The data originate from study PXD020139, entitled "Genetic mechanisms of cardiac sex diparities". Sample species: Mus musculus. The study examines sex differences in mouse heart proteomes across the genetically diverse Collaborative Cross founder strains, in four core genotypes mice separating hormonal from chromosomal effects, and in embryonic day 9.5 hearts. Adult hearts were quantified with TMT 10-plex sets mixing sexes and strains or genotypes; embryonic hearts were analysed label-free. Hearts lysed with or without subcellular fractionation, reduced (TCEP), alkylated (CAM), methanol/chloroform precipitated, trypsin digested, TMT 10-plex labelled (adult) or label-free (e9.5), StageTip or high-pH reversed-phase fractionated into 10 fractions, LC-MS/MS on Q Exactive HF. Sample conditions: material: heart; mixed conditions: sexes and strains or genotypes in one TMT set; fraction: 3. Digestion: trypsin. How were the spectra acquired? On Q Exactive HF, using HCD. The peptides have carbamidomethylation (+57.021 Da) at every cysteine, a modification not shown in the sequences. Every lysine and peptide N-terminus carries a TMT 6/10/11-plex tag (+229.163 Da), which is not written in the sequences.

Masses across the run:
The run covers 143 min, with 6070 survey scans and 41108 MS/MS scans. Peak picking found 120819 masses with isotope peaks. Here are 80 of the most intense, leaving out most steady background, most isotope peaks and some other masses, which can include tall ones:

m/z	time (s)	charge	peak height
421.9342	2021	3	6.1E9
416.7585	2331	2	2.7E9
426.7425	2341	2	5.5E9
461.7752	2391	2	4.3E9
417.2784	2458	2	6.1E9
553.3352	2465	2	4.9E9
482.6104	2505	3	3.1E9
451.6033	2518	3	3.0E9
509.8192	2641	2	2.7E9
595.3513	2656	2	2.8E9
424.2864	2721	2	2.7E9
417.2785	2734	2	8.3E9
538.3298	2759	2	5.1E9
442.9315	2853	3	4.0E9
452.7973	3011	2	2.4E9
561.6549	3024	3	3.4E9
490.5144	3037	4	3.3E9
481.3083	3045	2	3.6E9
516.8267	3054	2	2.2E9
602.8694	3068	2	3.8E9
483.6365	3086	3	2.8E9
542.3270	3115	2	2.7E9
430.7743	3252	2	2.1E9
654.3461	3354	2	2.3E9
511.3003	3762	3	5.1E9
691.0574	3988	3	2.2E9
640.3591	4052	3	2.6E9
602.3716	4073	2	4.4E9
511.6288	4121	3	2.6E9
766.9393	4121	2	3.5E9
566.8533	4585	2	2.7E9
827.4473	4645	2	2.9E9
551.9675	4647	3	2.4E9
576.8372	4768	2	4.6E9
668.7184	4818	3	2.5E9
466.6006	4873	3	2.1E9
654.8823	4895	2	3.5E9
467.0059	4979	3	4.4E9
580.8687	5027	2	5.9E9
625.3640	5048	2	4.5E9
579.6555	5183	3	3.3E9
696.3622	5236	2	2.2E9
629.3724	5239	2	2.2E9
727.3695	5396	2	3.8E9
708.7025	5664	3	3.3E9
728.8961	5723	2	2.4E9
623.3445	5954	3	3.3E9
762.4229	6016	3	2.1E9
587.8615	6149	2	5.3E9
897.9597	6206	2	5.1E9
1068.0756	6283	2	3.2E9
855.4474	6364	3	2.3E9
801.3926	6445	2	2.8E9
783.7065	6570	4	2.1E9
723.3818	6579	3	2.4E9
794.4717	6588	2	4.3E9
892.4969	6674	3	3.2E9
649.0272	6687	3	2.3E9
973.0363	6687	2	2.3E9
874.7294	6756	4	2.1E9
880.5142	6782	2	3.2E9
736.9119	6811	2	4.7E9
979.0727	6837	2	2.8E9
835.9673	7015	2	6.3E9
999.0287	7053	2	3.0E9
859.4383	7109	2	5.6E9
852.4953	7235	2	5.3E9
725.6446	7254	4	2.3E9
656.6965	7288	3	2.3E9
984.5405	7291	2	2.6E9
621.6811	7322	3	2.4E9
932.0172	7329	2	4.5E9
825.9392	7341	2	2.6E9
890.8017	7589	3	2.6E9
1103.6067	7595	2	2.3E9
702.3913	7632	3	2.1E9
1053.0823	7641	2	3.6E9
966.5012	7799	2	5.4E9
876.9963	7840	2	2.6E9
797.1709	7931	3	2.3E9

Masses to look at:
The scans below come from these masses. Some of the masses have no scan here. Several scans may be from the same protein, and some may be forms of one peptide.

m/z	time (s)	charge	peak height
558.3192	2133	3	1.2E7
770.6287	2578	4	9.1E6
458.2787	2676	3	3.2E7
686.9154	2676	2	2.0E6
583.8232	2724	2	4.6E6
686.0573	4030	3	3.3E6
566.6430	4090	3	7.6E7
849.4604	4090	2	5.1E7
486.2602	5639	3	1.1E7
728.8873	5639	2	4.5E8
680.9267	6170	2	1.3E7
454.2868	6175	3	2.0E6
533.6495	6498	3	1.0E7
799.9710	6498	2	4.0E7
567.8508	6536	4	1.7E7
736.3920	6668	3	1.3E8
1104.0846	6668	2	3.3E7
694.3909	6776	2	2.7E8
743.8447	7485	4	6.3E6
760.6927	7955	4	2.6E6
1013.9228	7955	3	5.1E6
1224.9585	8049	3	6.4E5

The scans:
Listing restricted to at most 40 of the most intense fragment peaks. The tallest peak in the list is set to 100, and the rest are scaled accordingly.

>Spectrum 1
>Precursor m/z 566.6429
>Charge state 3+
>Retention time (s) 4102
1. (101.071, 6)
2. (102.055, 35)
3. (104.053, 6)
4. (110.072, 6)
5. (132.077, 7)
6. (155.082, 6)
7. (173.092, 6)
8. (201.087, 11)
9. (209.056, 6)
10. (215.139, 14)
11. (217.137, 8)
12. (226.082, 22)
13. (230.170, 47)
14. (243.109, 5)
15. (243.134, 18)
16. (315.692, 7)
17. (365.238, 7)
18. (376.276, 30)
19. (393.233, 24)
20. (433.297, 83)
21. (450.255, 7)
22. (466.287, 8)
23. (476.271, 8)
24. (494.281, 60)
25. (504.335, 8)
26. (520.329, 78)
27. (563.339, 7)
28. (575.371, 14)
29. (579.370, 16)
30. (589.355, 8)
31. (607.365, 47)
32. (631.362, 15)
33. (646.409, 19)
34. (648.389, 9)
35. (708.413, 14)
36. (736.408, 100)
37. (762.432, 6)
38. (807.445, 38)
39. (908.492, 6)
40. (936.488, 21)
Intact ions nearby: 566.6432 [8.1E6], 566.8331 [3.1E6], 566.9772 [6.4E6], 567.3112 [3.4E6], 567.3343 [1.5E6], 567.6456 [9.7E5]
Assignment: YTIEAENQSGK [99%]
Source protein: Titin (Ttn, A2ASS6)
Identified fragments:
| m/z | ion |
|---|---|
| 376.276 | y1 |
| 433.297 | y2 |
| 520.329 | y3 |
| 648.389 | y4 |
| 762.432 | y5 |
| 393.233 | b1 |
| 494.281 | b2 |
| 607.365 | b3 |
| 736.408 | b4 |
| 807.445 | b5 |
| 936.488 | b6 |
| 631.362 | y4-NH3 |
| 315.692 | y4-H2O 2+ |
| 476.271 | b2-H2O |
| 589.355 | b3-H2O |
| 365.238 | a1 |
| 466.287 | a2 |
| 579.370 | a3 |
| 708.413 | a4 |
| 908.492 | a6 |
| 173.092 | EA-CO internal |
| 201.087 | EA internal |
| 215.139 | TI internal |
| 243.109 | NQ internal |
| 243.134 | IE internal |
| 101.071 | Imm-Q |
| 102.055 | Imm-E |
| 230.170 | cleaved tag |

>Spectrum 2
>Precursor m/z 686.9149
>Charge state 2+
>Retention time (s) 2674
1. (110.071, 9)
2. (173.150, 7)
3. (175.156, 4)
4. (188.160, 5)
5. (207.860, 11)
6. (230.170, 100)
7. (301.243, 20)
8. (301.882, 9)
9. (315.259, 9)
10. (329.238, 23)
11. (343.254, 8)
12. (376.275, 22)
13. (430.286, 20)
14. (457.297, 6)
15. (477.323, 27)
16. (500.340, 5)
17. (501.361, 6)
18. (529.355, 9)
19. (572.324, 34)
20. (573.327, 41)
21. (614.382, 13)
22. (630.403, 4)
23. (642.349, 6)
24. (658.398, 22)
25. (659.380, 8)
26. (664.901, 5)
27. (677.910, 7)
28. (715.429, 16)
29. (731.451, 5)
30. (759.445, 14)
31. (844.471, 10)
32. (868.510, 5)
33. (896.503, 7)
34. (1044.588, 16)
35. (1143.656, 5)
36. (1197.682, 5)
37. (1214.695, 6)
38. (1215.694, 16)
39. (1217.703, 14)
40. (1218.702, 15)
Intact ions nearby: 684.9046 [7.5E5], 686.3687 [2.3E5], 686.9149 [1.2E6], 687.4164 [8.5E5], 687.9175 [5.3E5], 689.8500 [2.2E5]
Assignment: VTVETHTK [99%]
Source protein: Titin (Ttn, A2ASS6)
Identified fragments:
| m/z | ion |
|---|---|
| 376.275 | y1 |
| 477.323 | y2 |
| 614.382 | y3 |
| 715.429 | y4 |
| 844.471 | y5 |
| 1044.588 | y7 |
| 329.238 | b1 |
| 430.286 | b2 |
| 529.355 | b3 |
| 658.398 | b4 |
| 759.445 | b5 |
| 896.503 | b6 |
| 301.243 | a1 |
| 501.361 | a3 |
| 630.403 | a4 |
| 731.451 | a5 |
| 868.510 | a6 |
| 677.910 | precursor-H2O 2+ |
| 110.071 | Imm-H |
| 230.170 | cleaved tag |

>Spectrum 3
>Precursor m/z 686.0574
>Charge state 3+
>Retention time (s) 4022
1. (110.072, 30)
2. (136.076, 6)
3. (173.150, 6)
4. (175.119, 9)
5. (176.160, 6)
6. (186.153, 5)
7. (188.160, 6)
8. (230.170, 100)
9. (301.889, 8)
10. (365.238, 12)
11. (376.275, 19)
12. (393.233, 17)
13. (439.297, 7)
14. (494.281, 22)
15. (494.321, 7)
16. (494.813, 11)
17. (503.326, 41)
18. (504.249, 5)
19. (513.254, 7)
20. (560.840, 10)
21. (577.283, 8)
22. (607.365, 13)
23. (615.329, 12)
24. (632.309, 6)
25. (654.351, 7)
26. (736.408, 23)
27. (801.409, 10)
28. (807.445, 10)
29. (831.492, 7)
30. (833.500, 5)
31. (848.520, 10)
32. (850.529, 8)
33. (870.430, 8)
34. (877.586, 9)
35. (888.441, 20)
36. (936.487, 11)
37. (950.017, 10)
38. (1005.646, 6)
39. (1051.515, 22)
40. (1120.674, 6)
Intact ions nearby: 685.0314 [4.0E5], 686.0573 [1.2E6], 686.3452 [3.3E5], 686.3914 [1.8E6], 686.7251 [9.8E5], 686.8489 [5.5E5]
Compared with scan 1, this peptide measures about 358.24 Da heavier. Recurring here: that scan's b1, b2, b3, b4, b5, b6 and y1. Moved by the same mass: that scan's y5 to 1120.674 (y6 here).
Assignment: YTIEAEN(deam)QSGKK [99%]
Source protein: Titin (Ttn, A2ASS6)
Identified fragments:
| m/z | ion |
|---|---|
| 376.275 | y1 |
| 877.586 | y4 |
| 439.297 | y4 2+ |
| 1005.646 | y5 |
| 503.326 | y5 2+ |
| 1120.674 | y6 |
| 560.840 | y6 2+ |
| 393.233 | b1 |
| 494.281 | b2 |
| 607.365 | b3 |
| 736.408 | b4 |
| 807.445 | b5 |
| 936.487 | b6 |
| 1051.515 | b7 |
| 494.321 | y5-H2O 2+ |
| 494.813 | y5-NH3 2+ |
| 365.238 | a1 |
| 136.076 | Imm-Y |
| 230.170 | cleaved tag |

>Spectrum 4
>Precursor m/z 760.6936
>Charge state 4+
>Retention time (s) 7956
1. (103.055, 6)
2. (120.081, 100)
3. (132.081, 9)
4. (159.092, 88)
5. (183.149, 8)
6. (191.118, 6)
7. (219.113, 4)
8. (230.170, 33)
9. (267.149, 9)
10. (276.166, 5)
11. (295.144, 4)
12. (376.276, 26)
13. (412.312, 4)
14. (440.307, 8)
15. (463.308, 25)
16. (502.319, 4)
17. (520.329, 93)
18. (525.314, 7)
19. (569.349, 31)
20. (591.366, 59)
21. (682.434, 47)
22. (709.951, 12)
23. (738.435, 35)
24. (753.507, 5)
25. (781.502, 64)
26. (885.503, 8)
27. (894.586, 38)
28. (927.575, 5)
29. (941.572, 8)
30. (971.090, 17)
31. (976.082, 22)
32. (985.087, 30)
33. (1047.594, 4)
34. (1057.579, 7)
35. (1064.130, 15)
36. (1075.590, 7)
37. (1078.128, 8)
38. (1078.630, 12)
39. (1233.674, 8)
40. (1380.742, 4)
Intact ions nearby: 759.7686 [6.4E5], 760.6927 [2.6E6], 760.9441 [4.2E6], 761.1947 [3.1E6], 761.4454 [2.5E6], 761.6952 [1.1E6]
Assignment: PIELVIPITGRPPPTASWFFAGSK [99%]
Source protein: Titin (Ttn, A2ASS6)
Identified fragments:
| m/z | ion |
|---|---|
| 376.276 | y1 |
| 463.308 | y2 |
| 520.329 | y3 |
| 591.366 | y4 |
| 738.435 | y5 |
| 885.503 | y6 |
| 440.307 | b2 |
| 569.349 | b3 |
| 682.434 | b4 |
| 781.502 | b5 |
| 894.586 | b6 |
| 709.951 | b11 2+ |
| 941.572 | b16 2+ |
| 985.087 | b17 2+ |
| 1078.128 | b18 2+ |
| 502.319 | y3-H2O |
| 976.082 | b17-H2O 2+ |
| 412.312 | a2 |
| 753.507 | a5 |
| 191.118 | FA-CO internal |
| 219.113 | FA internal |
| 267.149 | FF-CO internal |
| 295.144 | FF internal |
| 525.314 | PITGR internal |
| 120.081 | Imm-F |
| 159.092 | Imm-W |
| 230.170 | cleaved tag |
| 1078.630 | b18 2+ isotope |

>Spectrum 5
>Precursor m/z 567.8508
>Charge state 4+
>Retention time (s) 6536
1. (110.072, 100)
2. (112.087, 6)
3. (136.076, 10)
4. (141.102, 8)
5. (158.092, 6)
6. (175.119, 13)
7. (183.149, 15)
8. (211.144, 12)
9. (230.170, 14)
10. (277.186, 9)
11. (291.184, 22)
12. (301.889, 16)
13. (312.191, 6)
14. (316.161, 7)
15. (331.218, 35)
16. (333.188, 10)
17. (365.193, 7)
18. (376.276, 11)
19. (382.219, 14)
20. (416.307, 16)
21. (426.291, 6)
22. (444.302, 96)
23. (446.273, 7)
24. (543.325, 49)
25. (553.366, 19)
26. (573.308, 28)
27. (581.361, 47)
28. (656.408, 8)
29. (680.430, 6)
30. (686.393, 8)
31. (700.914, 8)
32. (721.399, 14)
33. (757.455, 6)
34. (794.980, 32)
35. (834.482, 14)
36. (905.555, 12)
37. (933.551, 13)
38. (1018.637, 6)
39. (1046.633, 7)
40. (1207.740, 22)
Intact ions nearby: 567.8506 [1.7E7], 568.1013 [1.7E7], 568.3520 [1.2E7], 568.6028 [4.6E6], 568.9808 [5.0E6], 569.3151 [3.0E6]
Assignment: TIHVPAGRPIELVIPITGR [99%]
Source protein: Titin (Ttn, A2ASS6)
Identified fragments:
| m/z | ion |
|---|---|
| 175.119 | y1 |
| 333.188 | y3 |
| 446.273 | y4 |
| 543.325 | y5 |
| 656.408 | y6 |
| 1207.740 | y11 |
| 794.980 | y15 2+ |
| 331.218 | b1 |
| 444.302 | b2 |
| 581.361 | b3 |
| 291.184 | b3 2+ |
| 680.430 | b4 |
| 700.914 | b11 2+ |
| 757.455 | b12 2+ |
| 158.092 | y1-NH3 |
| 316.161 | y3-NH3 |
| 426.291 | b2-H2O |
| 416.307 | a2 |
| 553.366 | a3 |
| 183.149 | PI-CO internal |
| 211.144 | PI internal |
| 312.191 | PIT internal |
| 382.219 | PAGR internal |
| 110.072 | Imm-H |
| 112.087 | Imm-R-NH3 |
| 230.170 | cleaved tag |

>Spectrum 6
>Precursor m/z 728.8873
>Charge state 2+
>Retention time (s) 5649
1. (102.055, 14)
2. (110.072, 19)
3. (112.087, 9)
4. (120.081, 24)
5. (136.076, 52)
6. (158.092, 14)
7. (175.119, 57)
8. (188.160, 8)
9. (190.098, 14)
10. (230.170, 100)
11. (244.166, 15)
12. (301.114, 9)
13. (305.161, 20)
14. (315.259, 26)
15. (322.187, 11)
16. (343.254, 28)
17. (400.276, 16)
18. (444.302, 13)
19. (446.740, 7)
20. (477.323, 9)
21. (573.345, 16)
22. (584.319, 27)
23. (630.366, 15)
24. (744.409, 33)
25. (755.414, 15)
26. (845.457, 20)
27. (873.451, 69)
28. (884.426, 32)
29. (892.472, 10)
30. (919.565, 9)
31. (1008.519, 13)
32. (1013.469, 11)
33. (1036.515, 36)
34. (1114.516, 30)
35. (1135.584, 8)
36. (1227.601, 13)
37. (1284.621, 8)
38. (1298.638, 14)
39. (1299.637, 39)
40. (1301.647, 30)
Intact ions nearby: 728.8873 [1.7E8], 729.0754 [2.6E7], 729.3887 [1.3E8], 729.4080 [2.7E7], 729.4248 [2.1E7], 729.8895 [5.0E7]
Assignment: LTEGNEYVFR [99%]
Source protein: Titin (Ttn, A2ASS6)
Identified fragments:
| m/z | ion |
|---|---|
| 175.119 | y1 |
| 322.187 | y2 |
| 584.319 | y4 |
| 884.426 | y7 |
| 1013.469 | y8 |
| 1114.516 | y9 |
| 343.254 | b1 |
| 444.302 | b2 |
| 573.345 | b3 |
| 630.366 | b4 |
| 744.409 | b5 |
| 873.451 | b6 |
| 1036.515 | b7 |
| 1135.584 | b8 |
| 158.092 | y1-NH3 |
| 305.161 | y2-NH3 |
| 315.259 | a1 |
| 845.457 | a6 |
| 1008.519 | a7 |
| 301.114 | EGN internal |
| 102.055 | Imm-E |
| 112.087 | Imm-R-NH3 |
| 120.081 | Imm-F |
| 136.076 | Imm-Y |
| 230.170 | cleaved tag |

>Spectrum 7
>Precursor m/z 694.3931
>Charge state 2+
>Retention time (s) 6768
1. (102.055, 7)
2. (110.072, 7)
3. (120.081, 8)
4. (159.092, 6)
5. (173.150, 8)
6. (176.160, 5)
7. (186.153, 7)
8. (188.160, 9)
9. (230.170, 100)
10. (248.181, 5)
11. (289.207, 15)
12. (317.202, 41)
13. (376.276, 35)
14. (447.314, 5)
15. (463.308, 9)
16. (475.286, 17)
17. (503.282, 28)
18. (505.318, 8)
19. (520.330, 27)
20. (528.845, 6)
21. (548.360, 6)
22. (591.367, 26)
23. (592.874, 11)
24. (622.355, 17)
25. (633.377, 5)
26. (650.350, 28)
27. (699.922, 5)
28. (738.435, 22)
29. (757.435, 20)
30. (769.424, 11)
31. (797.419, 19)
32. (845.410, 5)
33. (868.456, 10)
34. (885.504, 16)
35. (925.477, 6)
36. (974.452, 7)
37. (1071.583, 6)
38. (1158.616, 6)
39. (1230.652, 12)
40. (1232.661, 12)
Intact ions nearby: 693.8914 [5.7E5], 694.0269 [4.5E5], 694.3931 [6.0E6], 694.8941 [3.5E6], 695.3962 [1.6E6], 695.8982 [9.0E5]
Relative to scan 4, this peptide measures about 1651.97 Da lighter. The peaks in common include that scan's y1, y2, y3, y4, y5 and y6.
Assignment: SWFFAGSK [99%]
Source protein: Titin (Ttn, A2ASS6)
Identified fragments:
| m/z | ion |
|---|---|
| 376.276 | y1 |
| 463.308 | y2 |
| 520.330 | y3 |
| 591.367 | y4 |
| 738.435 | y5 |
| 885.504 | y6 |
| 1071.583 | y7 |
| 317.202 | b1 |
| 503.282 | b2 |
| 650.350 | b3 |
| 797.419 | b4 |
| 868.456 | b5 |
| 925.477 | b6 |
| 289.207 | a1 |
| 475.286 | a2 |
| 622.355 | a3 |
| 769.424 | a4 |
| 120.081 | Imm-F |
| 159.092 | Imm-W |
| 230.170 | cleaved tag |

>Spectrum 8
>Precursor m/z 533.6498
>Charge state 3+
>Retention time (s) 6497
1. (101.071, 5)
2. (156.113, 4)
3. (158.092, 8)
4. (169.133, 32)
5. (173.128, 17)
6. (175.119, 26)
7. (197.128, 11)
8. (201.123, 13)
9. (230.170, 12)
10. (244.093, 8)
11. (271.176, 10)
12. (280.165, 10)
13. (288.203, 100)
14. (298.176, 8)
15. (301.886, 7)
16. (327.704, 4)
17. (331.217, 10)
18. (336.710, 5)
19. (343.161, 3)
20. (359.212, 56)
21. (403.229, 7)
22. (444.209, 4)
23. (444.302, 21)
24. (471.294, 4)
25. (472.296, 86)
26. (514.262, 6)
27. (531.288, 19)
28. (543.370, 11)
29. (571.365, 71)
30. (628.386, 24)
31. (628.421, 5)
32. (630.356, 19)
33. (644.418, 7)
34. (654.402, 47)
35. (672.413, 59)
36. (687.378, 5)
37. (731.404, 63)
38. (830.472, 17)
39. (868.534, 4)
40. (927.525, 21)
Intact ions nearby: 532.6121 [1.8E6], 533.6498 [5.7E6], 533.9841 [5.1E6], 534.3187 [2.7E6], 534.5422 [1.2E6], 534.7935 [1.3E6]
Assignment: EIVTPVTVQDLR [99%]
Source protein: Titin (Ttn, A2ASS6)
Identified fragments:
| m/z | ion |
|---|---|
| 175.119 | y1 |
| 288.203 | y2 |
| 403.229 | y3 |
| 531.288 | y4 |
| 630.356 | y5 |
| 731.404 | y6 |
| 830.472 | y7 |
| 927.525 | y8 |
| 359.212 | b1 |
| 472.296 | b2 |
| 571.365 | b3 |
| 672.413 | b4 |
| 868.534 | b6 |
| 158.092 | y1-NH3 |
| 271.176 | y2-NH3 |
| 514.262 | y4-NH3 |
| 654.402 | b4-H2O |
| 331.217 | a1 |
| 444.302 | a2 |
| 543.370 | a3 |
| 644.418 | a4 |
| 169.133 | PV-CO internal |
| 173.128 | VT-CO internal |
| 197.128 | PV internal |
| 201.123 | VT internal |
| 244.093 | QD internal |
| 280.165 | VTP-H2O internal |
| 298.176 | VTP internal |
| 343.161 | VQD internal |
| 444.209 | TVQD internal |
| 101.071 | Imm-Q |
| 230.170 | cleaved tag |

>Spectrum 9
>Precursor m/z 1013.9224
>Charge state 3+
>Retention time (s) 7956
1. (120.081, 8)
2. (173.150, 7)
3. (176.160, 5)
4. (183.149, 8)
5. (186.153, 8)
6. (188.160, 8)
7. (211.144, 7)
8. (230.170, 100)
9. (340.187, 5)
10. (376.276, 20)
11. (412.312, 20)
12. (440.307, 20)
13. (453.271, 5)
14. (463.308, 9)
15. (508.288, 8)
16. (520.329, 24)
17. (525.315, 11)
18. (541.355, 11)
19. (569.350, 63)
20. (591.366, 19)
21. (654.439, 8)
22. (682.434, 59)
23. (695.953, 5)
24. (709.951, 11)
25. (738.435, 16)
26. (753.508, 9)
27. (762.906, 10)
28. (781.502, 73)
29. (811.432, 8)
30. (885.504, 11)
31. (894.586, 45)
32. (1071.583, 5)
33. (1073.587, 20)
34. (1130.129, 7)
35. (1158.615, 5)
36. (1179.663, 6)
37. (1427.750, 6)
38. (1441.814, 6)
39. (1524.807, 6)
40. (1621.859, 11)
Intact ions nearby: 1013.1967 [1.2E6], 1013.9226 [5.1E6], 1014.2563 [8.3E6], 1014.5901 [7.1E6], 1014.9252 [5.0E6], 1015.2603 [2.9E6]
The same neutral mass as scan 4, in a different charge state and at about the same time. Shared peaks include scan 4's b6, b11 2+, y1, y2, y3, y4, y5 and y6.
Assignment: PIELVIPITGRPPPTASWFFAGSK [99%]
Source protein: Titin (Ttn, A2ASS6)
Identified fragments:
| m/z | ion |
|---|---|
| 376.276 | y1 |
| 463.308 | y2 |
| 520.329 | y3 |
| 591.366 | y4 |
| 738.435 | y5 |
| 885.504 | y6 |
| 1071.583 | y7 |
| 1158.615 | y8 |
| 1427.750 | y11 |
| 1524.807 | y12 |
| 762.906 | y12 2+ |
| 1621.859 | y13 |
| 811.432 | y13 2+ |
| 1073.587 | y18 2+ |
| 1130.129 | y19 2+ |
| 1179.663 | y20 2+ |
| 440.307 | b2 |
| 569.350 | b3 |
| 682.434 | b4 |
| 781.502 | b5 |
| 894.586 | b6 |
| 709.951 | b11 2+ |
| 412.312 | a2 |
| 541.355 | a3 |
| 654.439 | a4 |
| 753.508 | a5 |
| 183.149 | IP-CO internal |
| 211.144 | IP internal |
| 525.315 | PITGR internal |
| 120.081 | Imm-F |
| 230.170 | cleaved tag |

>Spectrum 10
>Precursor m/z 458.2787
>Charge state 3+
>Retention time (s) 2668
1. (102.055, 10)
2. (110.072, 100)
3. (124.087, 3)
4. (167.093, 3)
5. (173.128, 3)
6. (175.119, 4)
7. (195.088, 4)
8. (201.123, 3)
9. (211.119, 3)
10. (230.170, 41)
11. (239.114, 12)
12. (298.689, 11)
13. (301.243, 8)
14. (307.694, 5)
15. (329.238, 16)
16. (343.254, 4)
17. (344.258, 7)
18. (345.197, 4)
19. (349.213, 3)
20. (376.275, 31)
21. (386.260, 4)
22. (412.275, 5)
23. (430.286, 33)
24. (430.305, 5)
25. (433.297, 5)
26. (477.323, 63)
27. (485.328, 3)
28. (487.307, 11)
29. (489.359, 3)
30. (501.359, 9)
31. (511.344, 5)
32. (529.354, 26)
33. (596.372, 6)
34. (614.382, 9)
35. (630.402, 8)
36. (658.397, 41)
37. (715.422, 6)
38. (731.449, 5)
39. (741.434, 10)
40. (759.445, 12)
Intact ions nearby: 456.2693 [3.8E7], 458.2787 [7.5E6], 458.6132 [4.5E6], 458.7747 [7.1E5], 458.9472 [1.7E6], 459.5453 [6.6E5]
Same neutral mass as scan 2, at another charge and at about the same time. The peaks in common include that scan's b1, b2, b3, b4, b5, y1, y2 and y3.
Assignment: VTVETHTK [99%]
Source protein: Titin (Ttn, A2ASS6)
Identified fragments:
| m/z | ion |
|---|---|
| 376.275 | y1 |
| 477.323 | y2 |
| 614.382 | y3 |
| 307.694 | y3 2+ |
| 329.238 | b1 |
| 430.286 | b2 |
| 529.354 | b3 |
| 658.397 | b4 |
| 759.445 | b5 |
| 596.372 | y3-H2O |
| 298.689 | y3-H2O 2+ |
| 349.213 | y4-H2O 2+ |
| 412.275 | b2-H2O |
| 511.344 | b3-H2O |
| 741.434 | b5-H2O |
| 301.243 | a1 |
| 501.359 | a3 |
| 630.402 | a4 |
| 731.449 | a5 |
| 173.128 | TV-CO internal |
| 201.123 | TV internal |
| 211.119 | TH-CO internal |
| 239.114 | TH internal |
| 102.055 | Imm-E |
| 110.072 | Imm-H |
| 230.170 | cleaved tag |

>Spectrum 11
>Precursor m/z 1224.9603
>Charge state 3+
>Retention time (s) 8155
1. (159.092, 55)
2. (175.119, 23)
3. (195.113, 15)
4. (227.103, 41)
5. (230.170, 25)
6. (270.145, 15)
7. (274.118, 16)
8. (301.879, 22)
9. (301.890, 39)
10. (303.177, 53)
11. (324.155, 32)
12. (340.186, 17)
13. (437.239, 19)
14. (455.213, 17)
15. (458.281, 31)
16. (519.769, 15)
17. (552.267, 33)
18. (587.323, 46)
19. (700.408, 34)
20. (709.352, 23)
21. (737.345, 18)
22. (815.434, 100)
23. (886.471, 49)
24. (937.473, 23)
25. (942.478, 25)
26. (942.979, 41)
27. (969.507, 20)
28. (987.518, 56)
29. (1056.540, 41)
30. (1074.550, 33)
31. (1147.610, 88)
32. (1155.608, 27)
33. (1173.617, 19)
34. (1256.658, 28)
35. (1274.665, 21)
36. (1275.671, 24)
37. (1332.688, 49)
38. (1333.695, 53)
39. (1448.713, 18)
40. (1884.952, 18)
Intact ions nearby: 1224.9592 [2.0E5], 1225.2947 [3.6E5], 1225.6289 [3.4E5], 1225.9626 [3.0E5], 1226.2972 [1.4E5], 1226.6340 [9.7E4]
Assignment: IDEIDATSVTISWEPPELDGGAPLSGYVVEQR [99%]
Source protein: Titin (Ttn, A2ASS6)
Identified fragments:
| m/z | ion |
|---|---|
| 175.119 | y1 |
| 303.177 | y2 |
| 937.473 | y8 |
| 1147.610 | y10 |
| 1275.671 | y12 |
| 1332.688 | y13 |
| 942.478 | y18 2+ |
| 458.281 | b2 |
| 587.323 | b3 |
| 700.408 | b4 |
| 815.434 | b5 |
| 886.471 | b6 |
| 987.518 | b7 |
| 1074.550 | b8 |
| 1173.617 | b9 |
| 1274.665 | b10 |
| 969.507 | b7-H2O |
| 1056.540 | b8-H2O |
| 1155.608 | b9-H2O |
| 1256.658 | b10-H2O |
| 195.113 | PP internal |
| 227.103 | EP internal |
| 274.118 | SW internal |
| 324.155 | EPP internal |
| 340.186 | PEL internal |
| 437.239 | PPEL internal |
| 455.213 | PELD internal |
| 552.267 | PPELD internal |
| 159.092 | Imm-W |
| 230.170 | cleaved tag |
| 942.979 | y18 2+ isotope |
| 1333.695 | y13 isotope |

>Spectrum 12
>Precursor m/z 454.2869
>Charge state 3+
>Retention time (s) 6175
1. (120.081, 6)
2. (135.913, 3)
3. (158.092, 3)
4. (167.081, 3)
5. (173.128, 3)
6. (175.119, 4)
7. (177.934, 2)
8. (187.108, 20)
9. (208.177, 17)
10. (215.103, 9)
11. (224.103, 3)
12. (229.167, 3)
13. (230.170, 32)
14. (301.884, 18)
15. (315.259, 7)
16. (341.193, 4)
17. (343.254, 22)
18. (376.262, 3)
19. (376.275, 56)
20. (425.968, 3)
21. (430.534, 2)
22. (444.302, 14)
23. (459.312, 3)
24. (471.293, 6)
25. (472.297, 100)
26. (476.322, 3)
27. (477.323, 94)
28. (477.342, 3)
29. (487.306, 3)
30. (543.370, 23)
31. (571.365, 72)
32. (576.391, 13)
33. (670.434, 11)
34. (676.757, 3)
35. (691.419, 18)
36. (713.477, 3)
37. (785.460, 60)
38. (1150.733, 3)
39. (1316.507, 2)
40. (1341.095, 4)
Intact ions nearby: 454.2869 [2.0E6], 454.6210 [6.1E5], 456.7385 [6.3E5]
Assignment: LEVVDVTK [99%]
Source protein: Titin (Ttn, A2ASS6)
Identified fragments:
| m/z | ion |
|---|---|
| 376.275 | y1 |
| 477.323 | y2 |
| 576.391 | y3 |
| 691.419 | y4 |
| 343.254 | b1 |
| 472.297 | b2 |
| 571.365 | b3 |
| 670.434 | b4 |
| 785.460 | b5 |
| 459.312 | y2-H2O |
| 315.259 | a1 |
| 444.302 | a2 |
| 543.370 | a3 |
| 187.108 | VD-CO internal |
| 215.103 | VD internal |
| 230.170 | cleaved tag |

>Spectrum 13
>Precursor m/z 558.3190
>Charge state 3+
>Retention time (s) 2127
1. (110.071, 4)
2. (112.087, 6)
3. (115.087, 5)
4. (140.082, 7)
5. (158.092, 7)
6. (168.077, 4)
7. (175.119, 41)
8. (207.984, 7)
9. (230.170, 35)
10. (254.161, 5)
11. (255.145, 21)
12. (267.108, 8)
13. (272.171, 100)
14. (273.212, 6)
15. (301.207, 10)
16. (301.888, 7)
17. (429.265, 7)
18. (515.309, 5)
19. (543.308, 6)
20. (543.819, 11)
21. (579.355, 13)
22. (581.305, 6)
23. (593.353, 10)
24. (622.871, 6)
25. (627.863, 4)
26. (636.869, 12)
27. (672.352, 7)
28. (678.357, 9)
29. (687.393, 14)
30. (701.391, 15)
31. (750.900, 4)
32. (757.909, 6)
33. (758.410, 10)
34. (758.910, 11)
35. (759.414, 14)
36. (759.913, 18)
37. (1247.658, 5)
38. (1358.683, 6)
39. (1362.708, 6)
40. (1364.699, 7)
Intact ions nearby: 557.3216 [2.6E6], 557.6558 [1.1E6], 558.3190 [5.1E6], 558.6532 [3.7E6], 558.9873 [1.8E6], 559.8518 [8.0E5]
Assignment: AQNEKGVSEPR [99%]
Source protein: Titin (Ttn, A2ASS6)
Identified fragments:
| m/z | ion |
|---|---|
| 175.119 | y1 |
| 272.171 | y2 |
| 301.207 | b1 |
| 429.265 | b2 |
| 543.308 | b3 |
| 672.352 | b4 |
| 515.309 | b5 2+ |
| 543.819 | b6 2+ |
| 593.353 | b7 2+ |
| 636.869 | b8 2+ |
| 701.391 | b9 2+ |
| 158.092 | y1-NH3 |
| 254.161 | y2-H2O |
| 255.145 | y2-NH3 |
| 678.357 | y10-NH3 2+ |
| 627.863 | b8-H2O 2+ |
| 273.212 | a1 |
| 112.087 | Imm-R-NH3 |
| 230.170 | cleaved tag |

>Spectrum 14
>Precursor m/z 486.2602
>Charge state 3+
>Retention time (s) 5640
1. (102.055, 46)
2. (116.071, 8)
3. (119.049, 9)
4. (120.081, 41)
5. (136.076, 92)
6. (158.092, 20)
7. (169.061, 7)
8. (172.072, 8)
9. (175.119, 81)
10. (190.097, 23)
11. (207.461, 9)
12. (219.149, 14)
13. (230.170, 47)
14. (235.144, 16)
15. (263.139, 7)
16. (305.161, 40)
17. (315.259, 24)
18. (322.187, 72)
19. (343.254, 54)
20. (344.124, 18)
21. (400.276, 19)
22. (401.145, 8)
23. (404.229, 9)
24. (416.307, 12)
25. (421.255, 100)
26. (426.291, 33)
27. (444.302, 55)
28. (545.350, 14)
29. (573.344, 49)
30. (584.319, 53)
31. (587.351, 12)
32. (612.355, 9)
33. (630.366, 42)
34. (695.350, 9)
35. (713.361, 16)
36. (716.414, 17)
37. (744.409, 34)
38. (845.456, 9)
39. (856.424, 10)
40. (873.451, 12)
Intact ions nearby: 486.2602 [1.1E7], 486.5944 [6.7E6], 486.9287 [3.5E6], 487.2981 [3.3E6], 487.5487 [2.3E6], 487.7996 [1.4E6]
Same neutral mass as scan 6, at another charge and at about the same time. The peaks in common include that scan's b2, b3, b4, b5, b6, y1, y2 and y4.
Assignment: LTEGNEYVFR [99%]
Source protein: Titin (Ttn, A2ASS6)
Identified fragments:
| m/z | ion |
|---|---|
| 175.119 | y1 |
| 322.187 | y2 |
| 421.255 | y3 |
| 584.319 | y4 |
| 713.361 | y5 |
| 343.254 | b1 |
| 444.302 | b2 |
| 573.344 | b3 |
| 630.366 | b4 |
| 744.409 | b5 |
| 873.451 | b6 |
| 158.092 | y1-NH3 |
| 305.161 | y2-NH3 |
| 404.229 | y3-NH3 |
| 695.350 | y5-H2O |
| 426.291 | b2-H2O |
| 612.355 | b4-H2O |
| 856.424 | b6-NH3 |
| 315.259 | a1 |
| 416.307 | a2 |
| 545.350 | a3 |
| 716.414 | a5 |
| 845.456 | a6 |
| 172.072 | GN internal |
| 235.144 | YV-CO internal |
| 263.139 | YV internal |
| 102.055 | Imm-E |
| 120.081 | Imm-F |
| 136.076 | Imm-Y |
| 230.170 | cleaved tag |

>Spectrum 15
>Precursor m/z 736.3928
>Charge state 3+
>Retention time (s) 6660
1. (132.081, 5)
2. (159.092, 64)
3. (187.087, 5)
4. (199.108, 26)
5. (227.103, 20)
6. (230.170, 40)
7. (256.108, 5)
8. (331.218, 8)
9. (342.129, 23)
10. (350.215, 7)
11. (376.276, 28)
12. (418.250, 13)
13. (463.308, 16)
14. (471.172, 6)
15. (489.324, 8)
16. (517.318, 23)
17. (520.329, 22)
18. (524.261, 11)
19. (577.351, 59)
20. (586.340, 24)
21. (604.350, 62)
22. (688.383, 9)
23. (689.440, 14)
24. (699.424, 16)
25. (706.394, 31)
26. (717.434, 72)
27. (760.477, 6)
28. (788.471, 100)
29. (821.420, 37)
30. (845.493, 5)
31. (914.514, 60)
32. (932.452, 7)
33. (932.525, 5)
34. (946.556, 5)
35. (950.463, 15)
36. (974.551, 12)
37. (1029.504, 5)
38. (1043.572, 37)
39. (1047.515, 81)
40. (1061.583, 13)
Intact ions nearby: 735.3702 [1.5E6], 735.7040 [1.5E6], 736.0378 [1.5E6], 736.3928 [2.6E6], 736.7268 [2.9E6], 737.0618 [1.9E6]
Assignment: TSVSLAWSVPEDEGGSK [99%]
Source protein: Titin (Ttn, A2ASS6)
Identified fragments:
| m/z | ion |
|---|---|
| 376.276 | y1 |
| 463.308 | y2 |
| 520.329 | y3 |
| 577.351 | y4 |
| 706.394 | y5 |
| 821.420 | y6 |
| 950.463 | y7 |
| 1047.515 | y8 |
| 524.261 | y8 2+ |
| 331.218 | b1 |
| 418.250 | b2 |
| 517.318 | b3 |
| 604.350 | b4 |
| 717.434 | b5 |
| 788.471 | b6 |
| 974.551 | b7 |
| 1061.583 | b8 |
| 688.383 | y5-H2O |
| 932.452 | y7-H2O |
| 1029.504 | y8-H2O |
| 586.340 | b4-H2O |
| 699.424 | b5-H2O |
| 1043.572 | b8-H2O |
| 489.324 | a3 |
| 689.440 | a5 |
| 760.477 | a6 |
| 946.556 | a7 |
| 199.108 | PE-CO internal |
| 227.103 | PE internal |
| 342.129 | PED internal |
| 471.172 | PEDE internal |
| 159.092 | Imm-W |
| 230.170 | cleaved tag |

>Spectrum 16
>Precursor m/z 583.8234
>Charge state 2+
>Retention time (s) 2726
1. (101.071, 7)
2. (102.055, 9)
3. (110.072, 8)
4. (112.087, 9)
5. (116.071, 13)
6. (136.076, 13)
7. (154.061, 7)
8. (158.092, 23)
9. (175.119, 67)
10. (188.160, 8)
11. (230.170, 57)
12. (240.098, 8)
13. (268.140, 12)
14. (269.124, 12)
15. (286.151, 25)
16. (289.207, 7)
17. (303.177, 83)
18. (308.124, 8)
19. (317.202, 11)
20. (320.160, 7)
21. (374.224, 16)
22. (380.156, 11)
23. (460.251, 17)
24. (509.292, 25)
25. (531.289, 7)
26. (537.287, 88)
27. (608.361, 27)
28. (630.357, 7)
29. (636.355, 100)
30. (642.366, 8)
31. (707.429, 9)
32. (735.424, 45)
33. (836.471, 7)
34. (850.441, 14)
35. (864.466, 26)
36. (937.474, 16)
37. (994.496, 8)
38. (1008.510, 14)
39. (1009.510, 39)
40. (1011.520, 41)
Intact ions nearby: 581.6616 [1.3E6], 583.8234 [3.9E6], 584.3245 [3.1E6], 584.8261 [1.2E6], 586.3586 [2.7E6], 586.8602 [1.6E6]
Assignment: SGYVVEQR [99%]
Source protein: Titin (Ttn, A2ASS6)
Identified fragments:
| m/z | ion |
|---|---|
| 175.119 | y1 |
| 303.177 | y2 |
| 531.289 | y4 |
| 630.357 | y5 |
| 850.441 | y7 |
| 317.202 | b1 |
| 374.224 | b2 |
| 537.287 | b3 |
| 636.355 | b4 |
| 735.424 | b5 |
| 864.466 | b6 |
| 158.092 | y1-NH3 |
| 286.151 | y2-NH3 |
| 289.207 | a1 |
| 509.292 | a3 |
| 608.361 | a4 |
| 707.429 | a5 |
| 836.471 | a6 |
| 320.160 | GYV internal |
| 101.071 | Imm-Q |
| 102.055 | Imm-E |
| 112.087 | Imm-R-NH3 |
| 136.076 | Imm-Y |
| 230.170 | cleaved tag |

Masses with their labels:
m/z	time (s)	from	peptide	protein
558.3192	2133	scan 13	AQNEKGVSEPR	Ttn
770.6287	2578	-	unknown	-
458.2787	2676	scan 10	VTVETHTK	Ttn
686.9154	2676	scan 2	VTVETHTK	Ttn
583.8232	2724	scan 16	SGYVVEQR	Ttn
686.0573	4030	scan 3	YTIEAEN(deam)QSGKK	Ttn
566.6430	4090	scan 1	YTIEAENQSGK	Ttn
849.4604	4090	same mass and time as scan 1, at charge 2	YTIEAENQSGK	Ttn
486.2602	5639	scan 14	LTEGNEYVFR	Ttn
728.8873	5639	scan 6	LTEGNEYVFR	Ttn
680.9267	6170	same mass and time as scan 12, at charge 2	LEVVDVTK	Ttn
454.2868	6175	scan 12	LEVVDVTK	Ttn
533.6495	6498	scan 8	EIVTPVTVQDLR	Ttn
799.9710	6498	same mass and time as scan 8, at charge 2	EIVTPVTVQDLR	Ttn
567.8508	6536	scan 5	TIHVPAGRPIELVIPITGR	Ttn
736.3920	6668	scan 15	TSVSLAWSVPEDEGGSK	Ttn
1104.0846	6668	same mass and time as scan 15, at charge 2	TSVSLAWSVPEDEGGSK	Ttn
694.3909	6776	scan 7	SWFFAGSK	Ttn
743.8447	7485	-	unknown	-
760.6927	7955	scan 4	PIELVIPITGRPPPTASWFFAGSK	Ttn
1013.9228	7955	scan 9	PIELVIPITGRPPPTASWFFAGSK	Ttn
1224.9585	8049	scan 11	IDEIDATSVTISWEPPELDGGAPLSGYVVEQR	Ttn

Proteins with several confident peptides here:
- Scans 1, 2, 3, 4, 5, 6, 7, 8, 9, 10, 11, 12, 13, 14, 15 and 16: 13 peptides of Titin (Ttn, A2ASS6). These scans cover residues 31304-31315, 31430-31437, 31500-31522, 31536-31567, 31574-31581, 31630-31661, 31685-31694 and 31836-31852 of its 35213 residues.